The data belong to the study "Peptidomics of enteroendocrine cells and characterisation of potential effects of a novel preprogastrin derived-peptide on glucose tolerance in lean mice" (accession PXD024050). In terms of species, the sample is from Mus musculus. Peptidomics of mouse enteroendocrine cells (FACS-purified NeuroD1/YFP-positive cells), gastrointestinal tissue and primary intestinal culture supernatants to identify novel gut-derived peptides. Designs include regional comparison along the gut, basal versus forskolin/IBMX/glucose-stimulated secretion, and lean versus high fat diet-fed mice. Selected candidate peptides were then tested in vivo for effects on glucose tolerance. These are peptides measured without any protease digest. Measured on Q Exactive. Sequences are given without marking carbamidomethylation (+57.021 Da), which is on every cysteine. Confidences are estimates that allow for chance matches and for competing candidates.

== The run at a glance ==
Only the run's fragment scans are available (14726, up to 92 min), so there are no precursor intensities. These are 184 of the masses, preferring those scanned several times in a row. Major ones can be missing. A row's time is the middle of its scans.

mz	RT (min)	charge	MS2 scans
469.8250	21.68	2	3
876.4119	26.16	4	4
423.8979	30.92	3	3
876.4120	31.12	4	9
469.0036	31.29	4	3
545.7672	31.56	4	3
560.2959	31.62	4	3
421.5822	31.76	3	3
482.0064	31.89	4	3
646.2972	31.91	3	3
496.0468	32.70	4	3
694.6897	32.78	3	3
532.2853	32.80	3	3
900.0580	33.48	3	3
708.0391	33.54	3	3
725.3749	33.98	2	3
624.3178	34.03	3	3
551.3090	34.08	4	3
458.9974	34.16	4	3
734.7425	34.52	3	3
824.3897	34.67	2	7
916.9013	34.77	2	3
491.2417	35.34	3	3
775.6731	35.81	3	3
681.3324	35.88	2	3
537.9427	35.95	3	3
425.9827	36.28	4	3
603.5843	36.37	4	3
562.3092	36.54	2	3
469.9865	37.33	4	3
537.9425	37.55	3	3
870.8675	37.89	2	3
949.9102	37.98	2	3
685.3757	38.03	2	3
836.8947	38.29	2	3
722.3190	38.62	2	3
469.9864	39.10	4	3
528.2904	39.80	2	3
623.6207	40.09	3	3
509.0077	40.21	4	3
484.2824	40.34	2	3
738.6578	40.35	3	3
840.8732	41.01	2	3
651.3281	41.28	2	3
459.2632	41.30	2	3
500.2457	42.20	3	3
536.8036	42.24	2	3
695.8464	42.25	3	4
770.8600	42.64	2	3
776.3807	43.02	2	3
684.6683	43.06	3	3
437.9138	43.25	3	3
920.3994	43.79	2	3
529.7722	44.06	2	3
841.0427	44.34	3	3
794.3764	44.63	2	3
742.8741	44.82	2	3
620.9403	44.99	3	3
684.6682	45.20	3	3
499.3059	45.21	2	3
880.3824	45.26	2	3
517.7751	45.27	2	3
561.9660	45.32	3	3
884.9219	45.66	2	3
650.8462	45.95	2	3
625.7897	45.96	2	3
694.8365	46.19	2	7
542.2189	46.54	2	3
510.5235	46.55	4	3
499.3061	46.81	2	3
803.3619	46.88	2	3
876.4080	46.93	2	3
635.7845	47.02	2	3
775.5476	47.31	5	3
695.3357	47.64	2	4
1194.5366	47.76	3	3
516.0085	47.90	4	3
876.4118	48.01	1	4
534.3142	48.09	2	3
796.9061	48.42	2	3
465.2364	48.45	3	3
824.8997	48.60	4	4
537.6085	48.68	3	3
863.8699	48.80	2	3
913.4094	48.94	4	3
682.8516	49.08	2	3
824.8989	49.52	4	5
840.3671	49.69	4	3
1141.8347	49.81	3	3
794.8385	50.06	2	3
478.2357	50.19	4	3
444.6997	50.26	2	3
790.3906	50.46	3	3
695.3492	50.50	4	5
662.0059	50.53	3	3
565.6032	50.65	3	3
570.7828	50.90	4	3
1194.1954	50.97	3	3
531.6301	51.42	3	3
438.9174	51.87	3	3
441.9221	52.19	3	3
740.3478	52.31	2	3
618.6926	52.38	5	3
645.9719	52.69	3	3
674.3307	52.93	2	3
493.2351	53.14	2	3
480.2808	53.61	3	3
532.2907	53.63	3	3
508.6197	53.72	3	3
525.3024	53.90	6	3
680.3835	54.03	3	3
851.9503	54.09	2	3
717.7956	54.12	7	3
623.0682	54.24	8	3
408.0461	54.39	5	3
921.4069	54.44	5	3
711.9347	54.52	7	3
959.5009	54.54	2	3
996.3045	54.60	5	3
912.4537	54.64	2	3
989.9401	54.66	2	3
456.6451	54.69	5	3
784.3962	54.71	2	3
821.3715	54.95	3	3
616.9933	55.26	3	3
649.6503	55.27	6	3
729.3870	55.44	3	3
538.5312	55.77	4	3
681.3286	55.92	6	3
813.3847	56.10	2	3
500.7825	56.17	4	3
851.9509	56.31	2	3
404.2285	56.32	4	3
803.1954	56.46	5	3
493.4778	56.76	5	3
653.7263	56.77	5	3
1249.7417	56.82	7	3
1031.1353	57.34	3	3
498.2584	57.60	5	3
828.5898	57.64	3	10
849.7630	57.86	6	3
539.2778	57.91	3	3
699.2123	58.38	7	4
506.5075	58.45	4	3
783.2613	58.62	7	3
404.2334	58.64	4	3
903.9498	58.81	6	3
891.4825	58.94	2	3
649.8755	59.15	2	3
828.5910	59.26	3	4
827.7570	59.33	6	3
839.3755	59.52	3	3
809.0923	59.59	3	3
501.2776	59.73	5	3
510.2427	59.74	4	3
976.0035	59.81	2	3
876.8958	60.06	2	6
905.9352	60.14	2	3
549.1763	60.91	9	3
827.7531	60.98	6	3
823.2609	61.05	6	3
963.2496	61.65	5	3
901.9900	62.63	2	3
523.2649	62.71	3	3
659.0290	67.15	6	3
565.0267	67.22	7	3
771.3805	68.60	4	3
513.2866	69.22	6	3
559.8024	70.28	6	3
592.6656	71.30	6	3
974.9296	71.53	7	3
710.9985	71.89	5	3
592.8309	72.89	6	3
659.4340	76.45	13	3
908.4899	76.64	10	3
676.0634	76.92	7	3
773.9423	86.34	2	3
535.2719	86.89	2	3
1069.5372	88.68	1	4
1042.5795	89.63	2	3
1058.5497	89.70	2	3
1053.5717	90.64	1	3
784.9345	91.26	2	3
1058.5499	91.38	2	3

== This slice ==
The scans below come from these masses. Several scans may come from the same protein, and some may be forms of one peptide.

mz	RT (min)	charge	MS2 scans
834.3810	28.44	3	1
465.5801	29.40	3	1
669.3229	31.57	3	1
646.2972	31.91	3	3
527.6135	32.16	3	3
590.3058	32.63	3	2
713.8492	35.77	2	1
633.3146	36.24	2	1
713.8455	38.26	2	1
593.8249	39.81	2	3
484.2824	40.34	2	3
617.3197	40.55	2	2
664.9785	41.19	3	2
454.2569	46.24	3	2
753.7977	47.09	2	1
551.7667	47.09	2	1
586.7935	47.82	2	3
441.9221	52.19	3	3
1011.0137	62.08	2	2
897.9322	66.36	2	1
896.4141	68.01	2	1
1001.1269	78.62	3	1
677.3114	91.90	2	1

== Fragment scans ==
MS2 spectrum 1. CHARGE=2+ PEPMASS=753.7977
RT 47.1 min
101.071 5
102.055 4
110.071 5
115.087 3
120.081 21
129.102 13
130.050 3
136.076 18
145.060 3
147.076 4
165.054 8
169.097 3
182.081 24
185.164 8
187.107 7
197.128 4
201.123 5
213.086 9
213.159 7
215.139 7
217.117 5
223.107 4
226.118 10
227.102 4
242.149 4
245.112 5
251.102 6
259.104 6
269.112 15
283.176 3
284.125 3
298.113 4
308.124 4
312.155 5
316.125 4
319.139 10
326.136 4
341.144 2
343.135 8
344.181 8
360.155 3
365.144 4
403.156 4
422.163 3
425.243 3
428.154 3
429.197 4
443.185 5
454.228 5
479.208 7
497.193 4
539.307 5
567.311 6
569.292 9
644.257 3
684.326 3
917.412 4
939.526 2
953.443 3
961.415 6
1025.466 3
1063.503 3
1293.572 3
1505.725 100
Interpretation: NGFGNDGSNFGGGGSY
Assignment confidence: 0.90
Other possibilities: none
What each peak is: 182.081 = y1, 269.112 = y2, 326.136 = y3, 497.193 = y6, 644.257 = y7, 319.139 = b3, 251.102 = y2-H2O, 308.124 = y3-H2O, 365.144 = y4-H2O, 422.163 = y5-H2O, 259.104 = int GSN, 120.081 = immonium F, 136.076 = immonium Y

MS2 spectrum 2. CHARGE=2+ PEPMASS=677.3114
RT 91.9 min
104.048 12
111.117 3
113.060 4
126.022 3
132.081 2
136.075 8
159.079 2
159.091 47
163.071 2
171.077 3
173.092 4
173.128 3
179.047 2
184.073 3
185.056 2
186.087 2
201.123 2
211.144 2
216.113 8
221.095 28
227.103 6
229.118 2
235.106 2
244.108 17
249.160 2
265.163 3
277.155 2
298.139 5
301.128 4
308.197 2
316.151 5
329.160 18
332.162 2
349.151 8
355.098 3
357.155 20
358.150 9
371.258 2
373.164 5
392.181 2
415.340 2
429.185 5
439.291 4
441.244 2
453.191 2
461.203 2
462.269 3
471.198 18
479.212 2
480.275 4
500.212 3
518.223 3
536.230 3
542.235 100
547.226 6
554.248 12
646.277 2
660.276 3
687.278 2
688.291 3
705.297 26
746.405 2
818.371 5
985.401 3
Interpretation: [+42.0106]-AGWNAYIDSLMA
Assignment confidence: 0.99
Other possibilities: none
What each peak is: 221.095 = y2, 171.077 = b2, 357.155 = b3, 471.198 = b4, 542.235 = b5, 705.297 = b6, 518.223 = y5-H2O, 453.191 = b4-H2O, 329.160 = a3, 173.128 = int SL-CO, 186.087 = int NA, 201.123 = int SL, 216.113 = int GW-CO, 229.118 = int ID, 235.106 = int AY, 244.108 = int GW, 249.160 = int YI-CO, 277.155 = int YI, 298.139 = int IDS-H2O, 301.128 = int WN, 316.151 = int IDS, 332.162 = int SLM, 349.151 = int NAY, 358.150 = int GWN, 392.181 = int YID, 429.185 = int GWNA, 479.212 = int YIDS, 136.075 = immonium Y, 159.091 = immonium W

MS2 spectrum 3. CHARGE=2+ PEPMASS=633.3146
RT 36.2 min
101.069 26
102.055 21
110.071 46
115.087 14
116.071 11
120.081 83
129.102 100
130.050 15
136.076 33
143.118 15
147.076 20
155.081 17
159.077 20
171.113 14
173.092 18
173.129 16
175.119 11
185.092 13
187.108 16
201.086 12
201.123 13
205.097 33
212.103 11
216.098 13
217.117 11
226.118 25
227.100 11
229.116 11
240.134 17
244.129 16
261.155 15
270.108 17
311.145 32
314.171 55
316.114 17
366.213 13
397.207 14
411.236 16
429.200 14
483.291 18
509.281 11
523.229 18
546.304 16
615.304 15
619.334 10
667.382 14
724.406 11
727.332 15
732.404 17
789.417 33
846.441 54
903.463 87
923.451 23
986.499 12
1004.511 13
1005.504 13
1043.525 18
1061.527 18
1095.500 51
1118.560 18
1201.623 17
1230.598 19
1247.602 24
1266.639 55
Interpretation: FGGTGGGSVRIGSGG
Assignment confidence: 0.99
Other possibilities: none
What each peak is: 546.304 = y6, 732.404 = y8, 789.417 = y9, 846.441 = y10, 903.463 = y11, 1004.511 = y12, 1061.527 = y13, 1118.560 = y14, 205.097 = b2, 986.499 = y12-H2O, 1043.525 = y13-H2O, 216.098 = int GGT, 226.118 = int GSV-H2O, 244.129 = int GSV, 120.081 = immonium F

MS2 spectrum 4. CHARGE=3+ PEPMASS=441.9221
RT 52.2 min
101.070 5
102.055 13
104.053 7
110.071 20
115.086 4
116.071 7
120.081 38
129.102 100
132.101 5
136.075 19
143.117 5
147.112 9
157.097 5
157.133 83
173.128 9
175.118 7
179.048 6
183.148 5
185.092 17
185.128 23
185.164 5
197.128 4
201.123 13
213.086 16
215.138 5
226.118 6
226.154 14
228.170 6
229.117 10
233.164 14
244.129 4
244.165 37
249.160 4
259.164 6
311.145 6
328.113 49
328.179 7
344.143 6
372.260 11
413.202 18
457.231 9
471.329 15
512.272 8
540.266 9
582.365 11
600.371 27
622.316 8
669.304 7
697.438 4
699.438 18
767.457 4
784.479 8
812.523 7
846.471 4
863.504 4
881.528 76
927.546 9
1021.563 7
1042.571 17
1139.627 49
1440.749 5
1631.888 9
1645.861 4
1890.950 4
Interpretation: ALPDDLVEVKPK
Assignment confidence: 0.99
Other possibilities: none
What each peak is: 147.112 = y1, 244.165 = y2, 372.260 = y3, 471.329 = y4, 600.371 = y5, 699.438 = y6, 812.523 = y7, 927.546 = y8, 1042.571 = y9, 1139.627 = y10, 185.128 = b2, 129.102 = y1-H2O, 226.154 = y2-H2O, 582.365 = y5-H2O, 157.133 = a2, 328.113 = int PDD, 344.143 = int DDL, 457.231 = int DLVE, 540.266 = int PDDLV, 669.304 = int PDDLVE, 102.055 = immonium E

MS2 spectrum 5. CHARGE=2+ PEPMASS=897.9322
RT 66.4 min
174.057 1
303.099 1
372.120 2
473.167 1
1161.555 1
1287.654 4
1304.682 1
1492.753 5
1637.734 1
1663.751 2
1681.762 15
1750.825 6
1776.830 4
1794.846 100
Interpretation: [+42.0106]-MESTPFNRRQWTSL
Assignment confidence: 0.90
Other possibilities: none
What each peak is: 1304.682 = y10, 1492.753 = y12, 174.057 = b1, 303.099 = b2, 1663.751 = b13, 1287.654 = y10-NH3, 372.120 = b3-H2O, 473.167 = b4-H2O, 1794.846 = precursor

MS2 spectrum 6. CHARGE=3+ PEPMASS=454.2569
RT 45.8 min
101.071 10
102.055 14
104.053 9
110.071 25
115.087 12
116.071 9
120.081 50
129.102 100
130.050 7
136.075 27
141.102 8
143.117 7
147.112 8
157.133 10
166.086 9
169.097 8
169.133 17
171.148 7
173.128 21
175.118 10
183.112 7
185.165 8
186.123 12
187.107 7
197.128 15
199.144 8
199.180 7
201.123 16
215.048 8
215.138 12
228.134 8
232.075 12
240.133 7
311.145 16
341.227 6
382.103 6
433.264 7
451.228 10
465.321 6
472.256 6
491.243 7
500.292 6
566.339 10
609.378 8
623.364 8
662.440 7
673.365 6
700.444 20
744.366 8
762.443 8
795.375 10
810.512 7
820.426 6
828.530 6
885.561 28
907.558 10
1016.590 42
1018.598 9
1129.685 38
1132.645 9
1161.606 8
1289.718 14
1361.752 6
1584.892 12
Interpretation: ACLMGKGLNRLK
Assignment confidence: 0.99
Other possibilities: none
What each peak is: 147.112 = y1, 700.444 = y6, 885.561 = y8, 1129.685 = y10, 1289.718 = y11, 232.075 = b2, 129.102 = y1-H2O, 500.292 = y9-NH3²⁺, 104.053 = immonium M

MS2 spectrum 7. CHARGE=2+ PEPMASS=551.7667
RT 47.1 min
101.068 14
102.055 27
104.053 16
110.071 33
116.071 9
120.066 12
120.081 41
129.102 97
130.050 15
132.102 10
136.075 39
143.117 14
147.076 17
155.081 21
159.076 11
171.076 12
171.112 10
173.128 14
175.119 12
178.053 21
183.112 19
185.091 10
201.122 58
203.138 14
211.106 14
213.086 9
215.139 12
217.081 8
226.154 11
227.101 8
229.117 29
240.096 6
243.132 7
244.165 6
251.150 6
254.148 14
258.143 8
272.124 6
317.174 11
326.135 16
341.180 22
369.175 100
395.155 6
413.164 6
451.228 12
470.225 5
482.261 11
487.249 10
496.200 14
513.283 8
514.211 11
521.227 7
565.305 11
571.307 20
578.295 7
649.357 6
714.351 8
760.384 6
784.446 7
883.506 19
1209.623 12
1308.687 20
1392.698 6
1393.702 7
Interpretation: EVDSTPGVDLA
Assignment confidence: 0.85
Other possibilities: none
What each peak is: 203.138 = y2, 571.307 = y6, 229.117 = b2, 211.106 = b2-H2O, 326.135 = b3-H2O, 413.164 = b4-H2O, 514.211 = b5-H2O, 102.055 = a1, 201.122 = a2

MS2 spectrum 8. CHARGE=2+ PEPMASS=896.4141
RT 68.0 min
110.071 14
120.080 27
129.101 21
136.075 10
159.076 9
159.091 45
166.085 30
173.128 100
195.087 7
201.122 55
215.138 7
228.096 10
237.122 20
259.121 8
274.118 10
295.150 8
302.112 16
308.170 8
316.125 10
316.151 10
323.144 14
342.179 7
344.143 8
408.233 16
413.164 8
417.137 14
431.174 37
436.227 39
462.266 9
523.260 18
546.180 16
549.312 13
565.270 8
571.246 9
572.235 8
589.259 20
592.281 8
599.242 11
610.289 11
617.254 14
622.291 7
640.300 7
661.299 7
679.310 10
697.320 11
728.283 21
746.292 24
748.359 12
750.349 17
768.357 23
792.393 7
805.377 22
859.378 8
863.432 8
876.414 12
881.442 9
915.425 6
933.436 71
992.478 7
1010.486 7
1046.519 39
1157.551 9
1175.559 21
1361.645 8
Interpretation: SLDDWEIGAGHLSSSAF
Assignment confidence: 0.99
Other possibilities: none
What each peak is: 166.085 = y1, 237.122 = y2, 748.359 = y7, 805.377 = y8, 876.414 = y9, 933.436 = y10, 1046.519 = y11, 1175.559 = y12, 1361.645 = y13, 201.122 = b2, 316.151 = b3, 431.174 = b4, 617.254 = b5, 746.292 = b6, 859.378 = b7, 915.425 = y10-H2O, 1157.551 = y12-H2O, 413.164 = b4-H2O, 599.242 = b5-H2O, 728.283 = b6-H2O, 173.128 = a2, 589.259 = a5, 159.076 = int SA, 195.087 = int GH, 274.118 = int DW-CO, 302.112 = int DW, 308.170 = int GHL, 316.125 = int WE, 323.144 = int GAGH, 344.143 = int LDD, 417.137 = int DDW, 546.180 = int DDWE, 110.071 = immonium H, 120.080 = immonium F, 159.091 = immonium W

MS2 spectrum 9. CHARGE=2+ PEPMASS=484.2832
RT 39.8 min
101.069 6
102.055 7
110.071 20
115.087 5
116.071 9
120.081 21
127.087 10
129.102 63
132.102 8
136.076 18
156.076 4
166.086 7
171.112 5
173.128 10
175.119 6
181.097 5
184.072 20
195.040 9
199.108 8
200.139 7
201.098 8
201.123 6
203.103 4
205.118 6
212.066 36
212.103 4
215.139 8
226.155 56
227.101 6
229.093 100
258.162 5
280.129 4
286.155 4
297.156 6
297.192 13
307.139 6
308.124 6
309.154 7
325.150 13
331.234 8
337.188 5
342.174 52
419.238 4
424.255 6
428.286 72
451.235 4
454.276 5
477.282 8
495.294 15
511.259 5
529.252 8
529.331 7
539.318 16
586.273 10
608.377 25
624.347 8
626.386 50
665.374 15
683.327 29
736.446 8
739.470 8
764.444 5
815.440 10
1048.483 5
Interpretation: NNLPTPKAI
Assignment confidence: 0.99
Other possibilities: none
What each peak is: 132.102 = y1, 331.234 = y3, 428.286 = y4, 529.331 = y5, 626.386 = y6, 739.470 = y7, 229.093 = b2, 342.174 = b3, 608.377 = y6-H2O, 212.066 = b2-NH3, 325.150 = b3-NH3, 201.098 = a2, 171.112 = int PT-CO, 181.097 = int PT-H2O, 199.108 = int PT, 200.139 = int KA, 226.155 = int PK, 297.192 = int PKA, 424.255 = int PTPK, 495.294 = int PTPKA

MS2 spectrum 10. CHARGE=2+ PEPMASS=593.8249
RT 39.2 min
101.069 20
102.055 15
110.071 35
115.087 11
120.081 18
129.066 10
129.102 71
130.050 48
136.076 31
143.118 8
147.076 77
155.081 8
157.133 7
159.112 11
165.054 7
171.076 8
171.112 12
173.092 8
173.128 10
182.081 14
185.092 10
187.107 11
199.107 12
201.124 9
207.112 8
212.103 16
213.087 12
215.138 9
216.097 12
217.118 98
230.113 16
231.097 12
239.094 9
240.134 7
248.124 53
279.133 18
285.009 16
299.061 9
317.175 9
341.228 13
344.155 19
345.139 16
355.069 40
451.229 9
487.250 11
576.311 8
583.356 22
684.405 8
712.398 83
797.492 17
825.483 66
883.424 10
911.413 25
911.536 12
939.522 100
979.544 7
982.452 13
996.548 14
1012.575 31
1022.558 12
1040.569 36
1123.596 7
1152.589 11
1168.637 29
Interpretation: LARIEELNTQ
Assignment confidence: 0.99
Other possibilities: none
What each peak is: 147.076 = y1, 248.124 = y2, 341.228 = b3, 583.356 = b5, 712.398 = b6, 825.483 = b7, 939.522 = b8, 1040.569 = b9, 129.066 = y1-H2O, 130.050 = y1-NH3, 230.113 = y2-H2O, 231.097 = y2-NH3, 344.155 = y3-H2O, 345.139 = y3-NH3, 1022.558 = b9-H2O, 157.133 = a2, 684.405 = a6, 797.492 = a7, 1012.575 = a9, 216.097 = int NT, 102.055 = immonium E

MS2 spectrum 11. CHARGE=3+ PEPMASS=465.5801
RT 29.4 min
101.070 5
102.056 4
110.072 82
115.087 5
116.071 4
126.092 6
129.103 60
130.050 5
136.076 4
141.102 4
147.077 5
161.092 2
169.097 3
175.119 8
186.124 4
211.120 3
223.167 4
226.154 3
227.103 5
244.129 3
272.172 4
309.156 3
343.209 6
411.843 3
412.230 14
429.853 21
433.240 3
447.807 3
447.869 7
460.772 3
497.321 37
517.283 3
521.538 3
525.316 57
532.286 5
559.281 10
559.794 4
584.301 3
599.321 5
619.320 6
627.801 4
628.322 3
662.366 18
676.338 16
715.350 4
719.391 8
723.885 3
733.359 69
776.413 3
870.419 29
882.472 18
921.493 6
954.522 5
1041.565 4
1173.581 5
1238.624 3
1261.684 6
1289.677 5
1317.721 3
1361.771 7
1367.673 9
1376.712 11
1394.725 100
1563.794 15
Interpretation: RAPSIHGGSGGRGVS
Assignment confidence: 0.99
Other possibilities: none
What each peak is: 532.286 = y6, 619.320 = y7, 676.338 = y8, 733.359 = y9, 870.419 = y10, 584.301 = y13²⁺, 1238.624 = y14, 412.230 = b4, 525.316 = b5, 662.366 = b6, 719.391 = b7, 776.413 = b8, 1289.677 = b14, 244.129 = y3-H2O, 715.350 = y9-H2O, 211.120 = b2-NH3, 1173.581 = b13-NH3, 497.321 = a5, 1261.684 = a14, 1394.725 = precursor, 141.102 = int AP-CO, 169.097 = int AP, 110.072 = immonium H

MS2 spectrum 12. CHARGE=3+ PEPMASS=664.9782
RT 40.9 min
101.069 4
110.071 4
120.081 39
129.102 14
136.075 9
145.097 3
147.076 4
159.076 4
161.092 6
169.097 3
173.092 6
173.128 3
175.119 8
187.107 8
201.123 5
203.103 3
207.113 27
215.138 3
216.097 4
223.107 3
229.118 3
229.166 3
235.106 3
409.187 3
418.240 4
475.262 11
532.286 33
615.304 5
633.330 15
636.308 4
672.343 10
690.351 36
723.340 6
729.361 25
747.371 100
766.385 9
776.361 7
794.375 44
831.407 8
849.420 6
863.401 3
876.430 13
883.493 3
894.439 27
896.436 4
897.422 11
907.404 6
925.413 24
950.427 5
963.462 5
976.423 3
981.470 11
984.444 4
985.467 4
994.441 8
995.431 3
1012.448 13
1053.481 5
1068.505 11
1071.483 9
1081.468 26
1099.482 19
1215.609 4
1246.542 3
Interpretation: SYRQTSAMSSFGGTGGGSVR
Assignment confidence: 0.99
Other possibilities: none
What each peak is: 175.119 = y1, 418.240 = y4, 475.262 = y5, 532.286 = y6, 633.330 = y7, 690.351 = y8, 747.371 = y9, 894.439 = y10, 981.470 = y11, 1068.505 = y12, 636.308 = b5, 723.340 = b6, 794.375 = b7, 925.413 = b8, 1012.448 = b9, 1099.482 = b10, 1246.542 = b11, 672.343 = y8-H2O, 729.361 = y9-H2O, 876.430 = y10-H2O, 963.462 = y11-H2O, 863.401 = y18-NH3²⁺, 776.361 = b7-H2O, 907.404 = b8-H2O, 994.441 = b9-H2O, 995.431 = b9-NH3, 1081.468 = b10-H2O, 223.107 = a2, 766.385 = a7, 897.422 = a8, 1071.483 = a10, 159.076 = int SA, 169.097 = int SV-H2O, 187.107 = int SV, 207.113 = int SF-CO, 216.097 = int GGT, 235.106 = int SF, 101.069 = immonium Q, 120.081 = immonium F, 136.075 = immonium Y

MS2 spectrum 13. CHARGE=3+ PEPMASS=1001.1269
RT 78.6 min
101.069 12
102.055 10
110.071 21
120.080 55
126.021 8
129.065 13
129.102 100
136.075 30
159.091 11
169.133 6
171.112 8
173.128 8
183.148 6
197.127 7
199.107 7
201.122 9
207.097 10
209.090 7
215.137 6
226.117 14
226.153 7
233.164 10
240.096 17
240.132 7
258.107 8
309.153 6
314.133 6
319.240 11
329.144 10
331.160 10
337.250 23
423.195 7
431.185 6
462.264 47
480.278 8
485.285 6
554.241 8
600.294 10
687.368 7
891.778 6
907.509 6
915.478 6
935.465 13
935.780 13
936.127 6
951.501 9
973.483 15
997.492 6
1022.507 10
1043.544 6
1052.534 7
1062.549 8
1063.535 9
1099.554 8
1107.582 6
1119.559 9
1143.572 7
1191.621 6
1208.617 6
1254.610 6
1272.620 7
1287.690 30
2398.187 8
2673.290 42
Interpretation: no confident match

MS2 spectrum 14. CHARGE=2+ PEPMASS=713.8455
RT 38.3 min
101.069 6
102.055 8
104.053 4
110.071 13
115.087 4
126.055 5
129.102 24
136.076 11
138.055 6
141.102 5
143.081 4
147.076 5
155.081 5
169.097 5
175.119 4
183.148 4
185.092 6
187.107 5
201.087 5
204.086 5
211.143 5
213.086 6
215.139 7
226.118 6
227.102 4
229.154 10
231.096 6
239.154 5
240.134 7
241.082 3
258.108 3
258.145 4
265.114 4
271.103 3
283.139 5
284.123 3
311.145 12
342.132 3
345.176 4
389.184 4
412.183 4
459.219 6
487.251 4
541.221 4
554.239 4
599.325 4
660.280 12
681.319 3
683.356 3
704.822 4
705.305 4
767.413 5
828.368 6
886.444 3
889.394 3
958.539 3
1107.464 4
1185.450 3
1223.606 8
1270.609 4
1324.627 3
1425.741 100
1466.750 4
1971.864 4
Interpretation: KEPIMPAPGQEET
Assignment confidence: 0.90
Other possibilities: none
What each peak is: 660.280 = y6, 828.368 = y8, 258.145 = b2, 599.325 = b5, 767.413 = b7, 102.055 = y1-H2O, 231.096 = y2-H2O, 240.134 = b2-H2O, 104.053 = immonium M

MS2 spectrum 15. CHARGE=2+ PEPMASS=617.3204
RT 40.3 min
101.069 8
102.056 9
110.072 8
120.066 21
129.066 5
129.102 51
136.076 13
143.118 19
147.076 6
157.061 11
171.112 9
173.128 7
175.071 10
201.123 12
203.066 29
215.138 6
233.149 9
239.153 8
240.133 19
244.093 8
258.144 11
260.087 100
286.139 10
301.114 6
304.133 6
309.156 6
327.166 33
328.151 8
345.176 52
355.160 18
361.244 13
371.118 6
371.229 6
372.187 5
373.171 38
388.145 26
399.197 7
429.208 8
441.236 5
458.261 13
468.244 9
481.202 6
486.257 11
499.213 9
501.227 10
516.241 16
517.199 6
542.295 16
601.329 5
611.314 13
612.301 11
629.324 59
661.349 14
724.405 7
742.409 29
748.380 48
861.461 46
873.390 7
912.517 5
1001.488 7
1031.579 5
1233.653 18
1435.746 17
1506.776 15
Interpretation: SDGLLSGNEKIT
Assignment confidence: 0.99
Other possibilities: none
What each peak is: 120.066 = y1, 233.149 = y2, 361.244 = y3, 661.349 = y6, 748.380 = y7, 861.461 = y8, 1031.579 = y10, 203.066 = b2, 260.087 = b3, 373.171 = b4, 486.257 = b5, 873.390 = b9, 1001.488 = b10, 102.056 = y1-H2O, 215.138 = y2-H2O, 355.160 = b4-H2O, 468.244 = b5-H2O, 612.301 = b7-H2O, 175.071 = a2, 345.176 = a4, 458.261 = a5, 240.133 = int LSG-H2O, 258.144 = int LSG, 286.139 = int DGL, 301.114 = int GNE, 371.229 = int EKI, 372.187 = int NEK, 388.145 = int SGNE, 429.208 = int GNEK

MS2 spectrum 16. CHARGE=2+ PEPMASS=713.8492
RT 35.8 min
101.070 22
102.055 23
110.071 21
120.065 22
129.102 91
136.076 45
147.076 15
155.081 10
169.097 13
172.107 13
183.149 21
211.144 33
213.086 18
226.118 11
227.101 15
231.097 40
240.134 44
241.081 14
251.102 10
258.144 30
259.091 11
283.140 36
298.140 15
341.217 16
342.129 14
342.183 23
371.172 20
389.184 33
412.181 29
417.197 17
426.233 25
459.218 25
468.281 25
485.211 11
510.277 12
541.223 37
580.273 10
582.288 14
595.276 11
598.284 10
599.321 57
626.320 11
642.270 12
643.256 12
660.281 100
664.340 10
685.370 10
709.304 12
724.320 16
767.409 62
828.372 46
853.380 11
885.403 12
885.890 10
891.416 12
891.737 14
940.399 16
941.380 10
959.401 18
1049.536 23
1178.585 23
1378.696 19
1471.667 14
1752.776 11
Same precursor as scan 14, but 2 min earlier. Recurring here: scan 14's b2, b5, b7, y6 and y8.
Interpretation: KEPIMPAPGQEET
Assignment confidence: 0.99
Other possibilities: none
What each peak is: 120.065 = y1, 660.281 = y6, 828.372 = y8, 258.144 = b2, 468.281 = b4, 599.321 = b5, 767.409 = b7, 1049.536 = b10, 1178.585 = b11, 102.055 = y1-H2O, 231.097 = y2-H2O, 642.270 = y6-H2O, 643.256 = y6-NH3, 240.134 = b2-H2O, 226.118 = int APG, 283.140 = int PGQ, 342.183 = int PIM, 412.181 = int PGQE, 510.277 = int PIMPA, 541.223 = int PGQEE, 580.273 = int PAPGQE, 101.070 = immonium Q

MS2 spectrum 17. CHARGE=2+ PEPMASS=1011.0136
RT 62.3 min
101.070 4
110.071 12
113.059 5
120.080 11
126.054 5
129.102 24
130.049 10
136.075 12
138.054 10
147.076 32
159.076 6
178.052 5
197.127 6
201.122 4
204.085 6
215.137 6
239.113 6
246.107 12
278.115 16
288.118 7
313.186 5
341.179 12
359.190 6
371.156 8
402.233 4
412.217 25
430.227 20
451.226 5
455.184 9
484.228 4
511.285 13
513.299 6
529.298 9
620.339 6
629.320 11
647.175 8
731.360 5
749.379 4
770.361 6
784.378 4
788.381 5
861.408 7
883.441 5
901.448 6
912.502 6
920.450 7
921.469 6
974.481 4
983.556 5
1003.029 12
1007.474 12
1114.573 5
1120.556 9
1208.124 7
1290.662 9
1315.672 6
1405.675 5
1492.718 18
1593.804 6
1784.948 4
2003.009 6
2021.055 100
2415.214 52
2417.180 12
Interpretation: SGTLAVSDGLLSGNEKITMQ
Assignment confidence: 0.99
Other possibilities: none
What each peak is: 147.076 = y1, 278.115 = y2, 620.339 = y5, 749.379 = y6, 920.450 = y8, 1007.474 = y9, 1120.556 = y10, 1290.662 = y12, 1405.675 = y13, 1492.718 = y14, 246.107 = b3, 359.190 = b4, 430.227 = b5, 529.298 = b6, 731.360 = b8, 788.381 = b9, 901.448 = b10, 130.049 = y1-NH3, 341.179 = b4-H2O, 412.217 = b5-H2O, 511.285 = b6-H2O, 770.361 = b9-H2O, 883.441 = b10-H2O, 402.233 = a5, 101.070 = immonium Q

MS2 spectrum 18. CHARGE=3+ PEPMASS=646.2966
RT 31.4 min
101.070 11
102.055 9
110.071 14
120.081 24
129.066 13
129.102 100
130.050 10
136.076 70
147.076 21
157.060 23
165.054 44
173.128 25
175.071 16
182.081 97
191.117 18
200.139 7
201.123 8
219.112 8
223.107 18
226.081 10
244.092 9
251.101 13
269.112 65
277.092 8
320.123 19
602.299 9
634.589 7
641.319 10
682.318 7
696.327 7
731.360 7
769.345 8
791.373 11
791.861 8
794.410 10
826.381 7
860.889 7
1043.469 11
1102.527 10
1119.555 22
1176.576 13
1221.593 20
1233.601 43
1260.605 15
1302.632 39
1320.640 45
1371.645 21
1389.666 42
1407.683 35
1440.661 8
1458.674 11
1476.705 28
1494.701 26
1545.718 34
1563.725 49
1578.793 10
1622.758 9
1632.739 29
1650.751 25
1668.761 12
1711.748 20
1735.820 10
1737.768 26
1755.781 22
Interpretation: FAKPRNQGGYGGSSSSSSY
Assignment confidence: 0.99
Other possibilities: none
What each peak is: 182.081 = y1, 269.112 = y2, 219.112 = b2, 1119.555 = b10, 1176.576 = b11, 1233.601 = b12, 1320.640 = b13, 1407.683 = b14, 1494.701 = b15, 791.373 = b16²⁺, 1668.761 = b17, 1755.781 = b18, 251.101 = y2-H2O, 1102.527 = b10-NH3, 1302.632 = b13-H2O, 1389.666 = b14-H2O, 1476.705 = b15-H2O, 1563.725 = b16-H2O, 1650.751 = b17-H2O, 826.381 = b17-NH3²⁺, 1737.768 = b18-H2O, 191.117 = a2, 147.076 = int SS-CO, 157.060 = int SS-H2O, 175.071 = int SS, 200.139 = int AK, 101.070 = immonium Q, 120.081 = immonium F, 136.076 = immonium Y

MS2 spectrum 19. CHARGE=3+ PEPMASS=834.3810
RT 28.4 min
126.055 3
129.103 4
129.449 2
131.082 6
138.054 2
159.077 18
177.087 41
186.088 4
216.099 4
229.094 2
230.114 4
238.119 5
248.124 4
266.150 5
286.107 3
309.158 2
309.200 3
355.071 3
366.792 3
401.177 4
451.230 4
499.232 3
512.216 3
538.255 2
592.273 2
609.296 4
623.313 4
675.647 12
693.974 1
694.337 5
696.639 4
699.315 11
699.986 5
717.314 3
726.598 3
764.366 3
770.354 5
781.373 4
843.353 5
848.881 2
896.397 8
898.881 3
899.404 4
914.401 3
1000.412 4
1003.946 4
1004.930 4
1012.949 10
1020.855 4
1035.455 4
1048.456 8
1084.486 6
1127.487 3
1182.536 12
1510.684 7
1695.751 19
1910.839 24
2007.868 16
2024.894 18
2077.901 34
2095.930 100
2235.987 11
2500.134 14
Interpretation: none found

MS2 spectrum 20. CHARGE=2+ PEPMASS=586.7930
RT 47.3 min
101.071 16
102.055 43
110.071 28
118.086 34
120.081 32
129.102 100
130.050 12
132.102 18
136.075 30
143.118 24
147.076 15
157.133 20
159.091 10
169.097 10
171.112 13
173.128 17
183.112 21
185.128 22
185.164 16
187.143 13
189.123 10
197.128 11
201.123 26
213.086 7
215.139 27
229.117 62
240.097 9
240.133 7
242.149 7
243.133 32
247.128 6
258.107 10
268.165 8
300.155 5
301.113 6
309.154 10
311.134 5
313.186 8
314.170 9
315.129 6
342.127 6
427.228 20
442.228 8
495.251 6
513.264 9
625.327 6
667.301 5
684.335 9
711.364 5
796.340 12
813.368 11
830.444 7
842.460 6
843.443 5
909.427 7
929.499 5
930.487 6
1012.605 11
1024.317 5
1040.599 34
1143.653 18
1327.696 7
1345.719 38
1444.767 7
Interpretation: ALEQANGELEV
Assignment confidence: 0.99
Other possibilities: none
What each peak is: 118.086 = y1, 247.128 = y2, 185.128 = b2, 314.170 = b3, 442.228 = b4, 513.264 = b5, 684.335 = b7, 813.368 = b8, 229.117 = y2-H2O, 495.251 = b5-H2O, 667.301 = b7-NH3, 796.340 = b8-NH3, 909.427 = b9-NH3, 157.133 = a2, 300.155 = int GEL, 301.113 = int NGE, 101.071 = immonium Q, 102.055 = immonium E

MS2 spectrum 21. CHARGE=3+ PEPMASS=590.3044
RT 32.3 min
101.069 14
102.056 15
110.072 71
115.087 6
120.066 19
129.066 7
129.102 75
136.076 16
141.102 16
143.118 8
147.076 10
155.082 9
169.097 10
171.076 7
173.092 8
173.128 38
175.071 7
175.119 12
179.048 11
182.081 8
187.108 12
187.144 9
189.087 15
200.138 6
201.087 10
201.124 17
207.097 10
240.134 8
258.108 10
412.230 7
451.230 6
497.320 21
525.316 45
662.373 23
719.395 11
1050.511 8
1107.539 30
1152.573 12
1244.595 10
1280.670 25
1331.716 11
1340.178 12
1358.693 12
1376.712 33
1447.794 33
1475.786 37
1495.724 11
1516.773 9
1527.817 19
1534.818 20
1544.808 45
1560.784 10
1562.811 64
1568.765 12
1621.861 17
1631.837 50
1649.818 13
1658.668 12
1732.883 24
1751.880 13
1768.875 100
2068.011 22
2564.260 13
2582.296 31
Against scan 11, the neutral mass is about 374.17 Da heavier. Recurring here: scan 11's b4, b5, b6 and b7. Moved by the same mass: scan 11's y8 to 1050.511 (y12 here), y9 to 1107.539 (y13 here), y10 to 1244.595 (y14 here).
Interpretation: RAPSIHGGSGGRGVSVSST
Assignment confidence: 0.90
Other possibilities: none
What each peak is: 120.066 = y1, 207.097 = y2, 1050.511 = y12, 1107.539 = y13, 1244.595 = y14, 412.230 = b4, 525.316 = b5, 662.373 = b6, 719.395 = b7, 1376.712 = b15, 1475.786 = b16, 1562.811 = b17, 102.056 = y1-H2O, 189.087 = y2-H2O, 1358.693 = b15-H2O, 1544.808 = b17-H2O, 1631.837 = b18-H2O, 497.320 = a5, 1447.794 = a16, 1534.818 = a17, 141.102 = int AP-CO, 147.076 = int SS-CO, 169.097 = int AP, 173.128 = int SI-CO, 175.071 = int SS, 187.108 = int VS, 201.124 = int SI, 110.072 = immonium H

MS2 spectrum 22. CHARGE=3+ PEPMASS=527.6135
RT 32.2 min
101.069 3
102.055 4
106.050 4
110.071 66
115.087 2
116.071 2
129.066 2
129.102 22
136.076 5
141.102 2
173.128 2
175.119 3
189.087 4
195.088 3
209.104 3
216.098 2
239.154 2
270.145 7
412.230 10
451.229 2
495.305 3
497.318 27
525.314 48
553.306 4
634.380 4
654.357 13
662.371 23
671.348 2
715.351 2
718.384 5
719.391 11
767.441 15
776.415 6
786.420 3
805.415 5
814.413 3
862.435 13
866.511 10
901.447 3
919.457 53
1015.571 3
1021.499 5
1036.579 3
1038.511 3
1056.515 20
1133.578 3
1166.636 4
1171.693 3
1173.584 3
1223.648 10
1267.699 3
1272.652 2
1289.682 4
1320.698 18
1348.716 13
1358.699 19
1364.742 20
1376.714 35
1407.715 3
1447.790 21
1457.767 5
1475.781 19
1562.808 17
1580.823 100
Against scan 11, this peptide measures about 186.10 Da heavier. The peaks in common include scan 11's b4, b5, b6, b7, b8 and b14. Moved by the same mass: scan 11's y6 to 718.384 (y8 here), y7 to 805.415 (y9 here), y8 to 862.435 (y10 here), y9 to 919.457 (y11 here), y10 to 1056.515 (y12 here).
Interpretation: RAPSIHGGSGGRGVSVS
Assignment confidence: 0.99
Other possibilities: none
What each peak is: 106.050 = y1, 718.384 = y8, 805.415 = y9, 862.435 = y10, 919.457 = y11, 1056.515 = y12, 412.230 = b4, 525.314 = b5, 662.371 = b6, 719.391 = b7, 776.415 = b8, 1289.682 = b14, 1376.714 = b15, 1475.781 = b16, 901.447 = y11-H2O, 451.229 = y11-H2O²⁺, 1038.511 = y12-H2O, 1173.584 = b13-NH3, 1272.652 = b14-NH3, 1358.699 = b15-H2O, 1457.767 = b16-H2O, 497.318 = a5, 634.380 = a6, 1348.716 = a15, 1447.790 = a16, 1580.823 = precursor, 195.088 = int HG, 110.071 = immonium H

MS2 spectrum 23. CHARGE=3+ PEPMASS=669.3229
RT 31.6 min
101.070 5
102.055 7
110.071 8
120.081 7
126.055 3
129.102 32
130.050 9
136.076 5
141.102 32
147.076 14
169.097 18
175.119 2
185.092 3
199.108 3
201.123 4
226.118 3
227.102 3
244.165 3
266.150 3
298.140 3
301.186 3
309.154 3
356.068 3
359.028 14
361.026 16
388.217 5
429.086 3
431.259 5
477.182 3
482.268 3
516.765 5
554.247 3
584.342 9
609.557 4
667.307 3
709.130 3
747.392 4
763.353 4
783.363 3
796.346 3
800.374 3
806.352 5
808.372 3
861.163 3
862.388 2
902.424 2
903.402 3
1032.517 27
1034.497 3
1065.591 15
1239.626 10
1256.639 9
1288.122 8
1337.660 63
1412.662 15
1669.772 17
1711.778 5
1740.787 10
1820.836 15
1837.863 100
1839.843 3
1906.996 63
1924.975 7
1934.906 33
Interpretation: APPASGNQNHPGMYPVSGPK
Assignment confidence: 0.99
Other possibilities: none
What each peak is: 244.165 = y2, 301.186 = y3, 388.217 = y4, 584.342 = y6, 747.392 = y7, 1032.517 = y10, 516.765 = y10²⁺, 763.353 = y14²⁺, 1669.772 = y16, 1740.787 = y17, 1837.863 = y18, 1934.906 = y19, 169.097 = b2, 266.150 = b3, 129.102 = y1-H2O, 783.363 = y15-NH3²⁺, 862.388 = y17-NH3²⁺, 1820.836 = y18-NH3, 141.102 = a2, 101.070 = immonium Q, 110.071 = immonium H, 136.076 = immonium Y

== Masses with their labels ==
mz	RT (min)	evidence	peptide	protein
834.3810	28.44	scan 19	unknown	-
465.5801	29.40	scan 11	RAPSIHGGSGGRGVS	Krt19 (or a close relative)
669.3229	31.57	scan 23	APPASGNQNHPGMYPVSGPK	Lpp
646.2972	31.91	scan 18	FAKPRNQGGYGGSSSSSSY	Hnrnpa1
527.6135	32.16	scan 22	RAPSIHGGSGGRGVSVS	Krt19 (or a close relative)
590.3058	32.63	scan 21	RAPSIHGGSGGRGVSVSST	Krt19 (or a close relative)
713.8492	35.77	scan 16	KEPIMPAPGQEET	Lpp
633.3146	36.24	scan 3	FGGTGGGSVRIGSGG	Krt19 (or a close relative)
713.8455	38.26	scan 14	KEPIMPAPGQEET	Lpp
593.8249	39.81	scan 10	LARIEELNTQ	Krt19 (or a close relative)
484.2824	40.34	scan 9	NNLPTPKAI	Krt19 (or a close relative)
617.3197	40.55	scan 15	SDGLLSGNEKIT	Krt19 (or a close relative)
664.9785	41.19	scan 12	SYRQTSAMSSFGGTGGGSVR	Krt19 (or a close relative)
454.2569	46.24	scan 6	ACLMGKGLNRLK	Pls1
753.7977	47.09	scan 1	NGFGNDGSNFGGGGSY	Hnrnpa1
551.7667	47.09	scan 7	EVDSTPGVDLA	Krt19 (or a close relative)
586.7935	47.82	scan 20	ALEQANGELEV	Krt19 (or a close relative)
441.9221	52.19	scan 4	ALPDDLVEVKPK	Pls1
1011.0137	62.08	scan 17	SGTLAVSDGLLSGNEKITMQ	Krt19 (or a close relative)
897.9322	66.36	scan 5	[+42.0106]-MESTPFNRRQWTSL	Lima1
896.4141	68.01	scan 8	SLDDWEIGAGHLSSSAF	Lima1
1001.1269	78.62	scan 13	unknown	-
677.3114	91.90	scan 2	[+42.0106]-AGWNAYIDSLMA	Pfn1

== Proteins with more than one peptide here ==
- Scans 1 and 18: 2 peptides of Heterogeneous nuclear ribonucleoprotein A1 (Hnrnpa1, P49312). These scans cover residues 245-260 and 296-314 of its 320 residues.
- Scans 3, 7, 9, 10, 11, 12, 15, 17, 20, 21 and 22: 11 peptides of Keratin, type I cytoskeletal 19 (Krt19, P19001). These scans cover residues 5-29, 32-50, 69-88, 103-113, 239-249, 275-284 and 395-403 of its 403 residues.
- Scans 4 and 6: 2 peptides of Plastin-1 (Pls1, Q3V0K9). These scans cover residues 601-612 and 619-630 of its 630 residues.
- Scans 5 and 8: 2 peptides of LIM domain and actin-binding protein 1 (Lima1, Q9ERG0). These scans cover residues 1-14 and 230-246 of its 753 residues.
- Scans 14, 16 and 23: 2 peptides of Lipoma-preferred partner homolog (Lpp, Q8BFW7). These scans cover residues 334-353 and 541-553 of its 613 residues.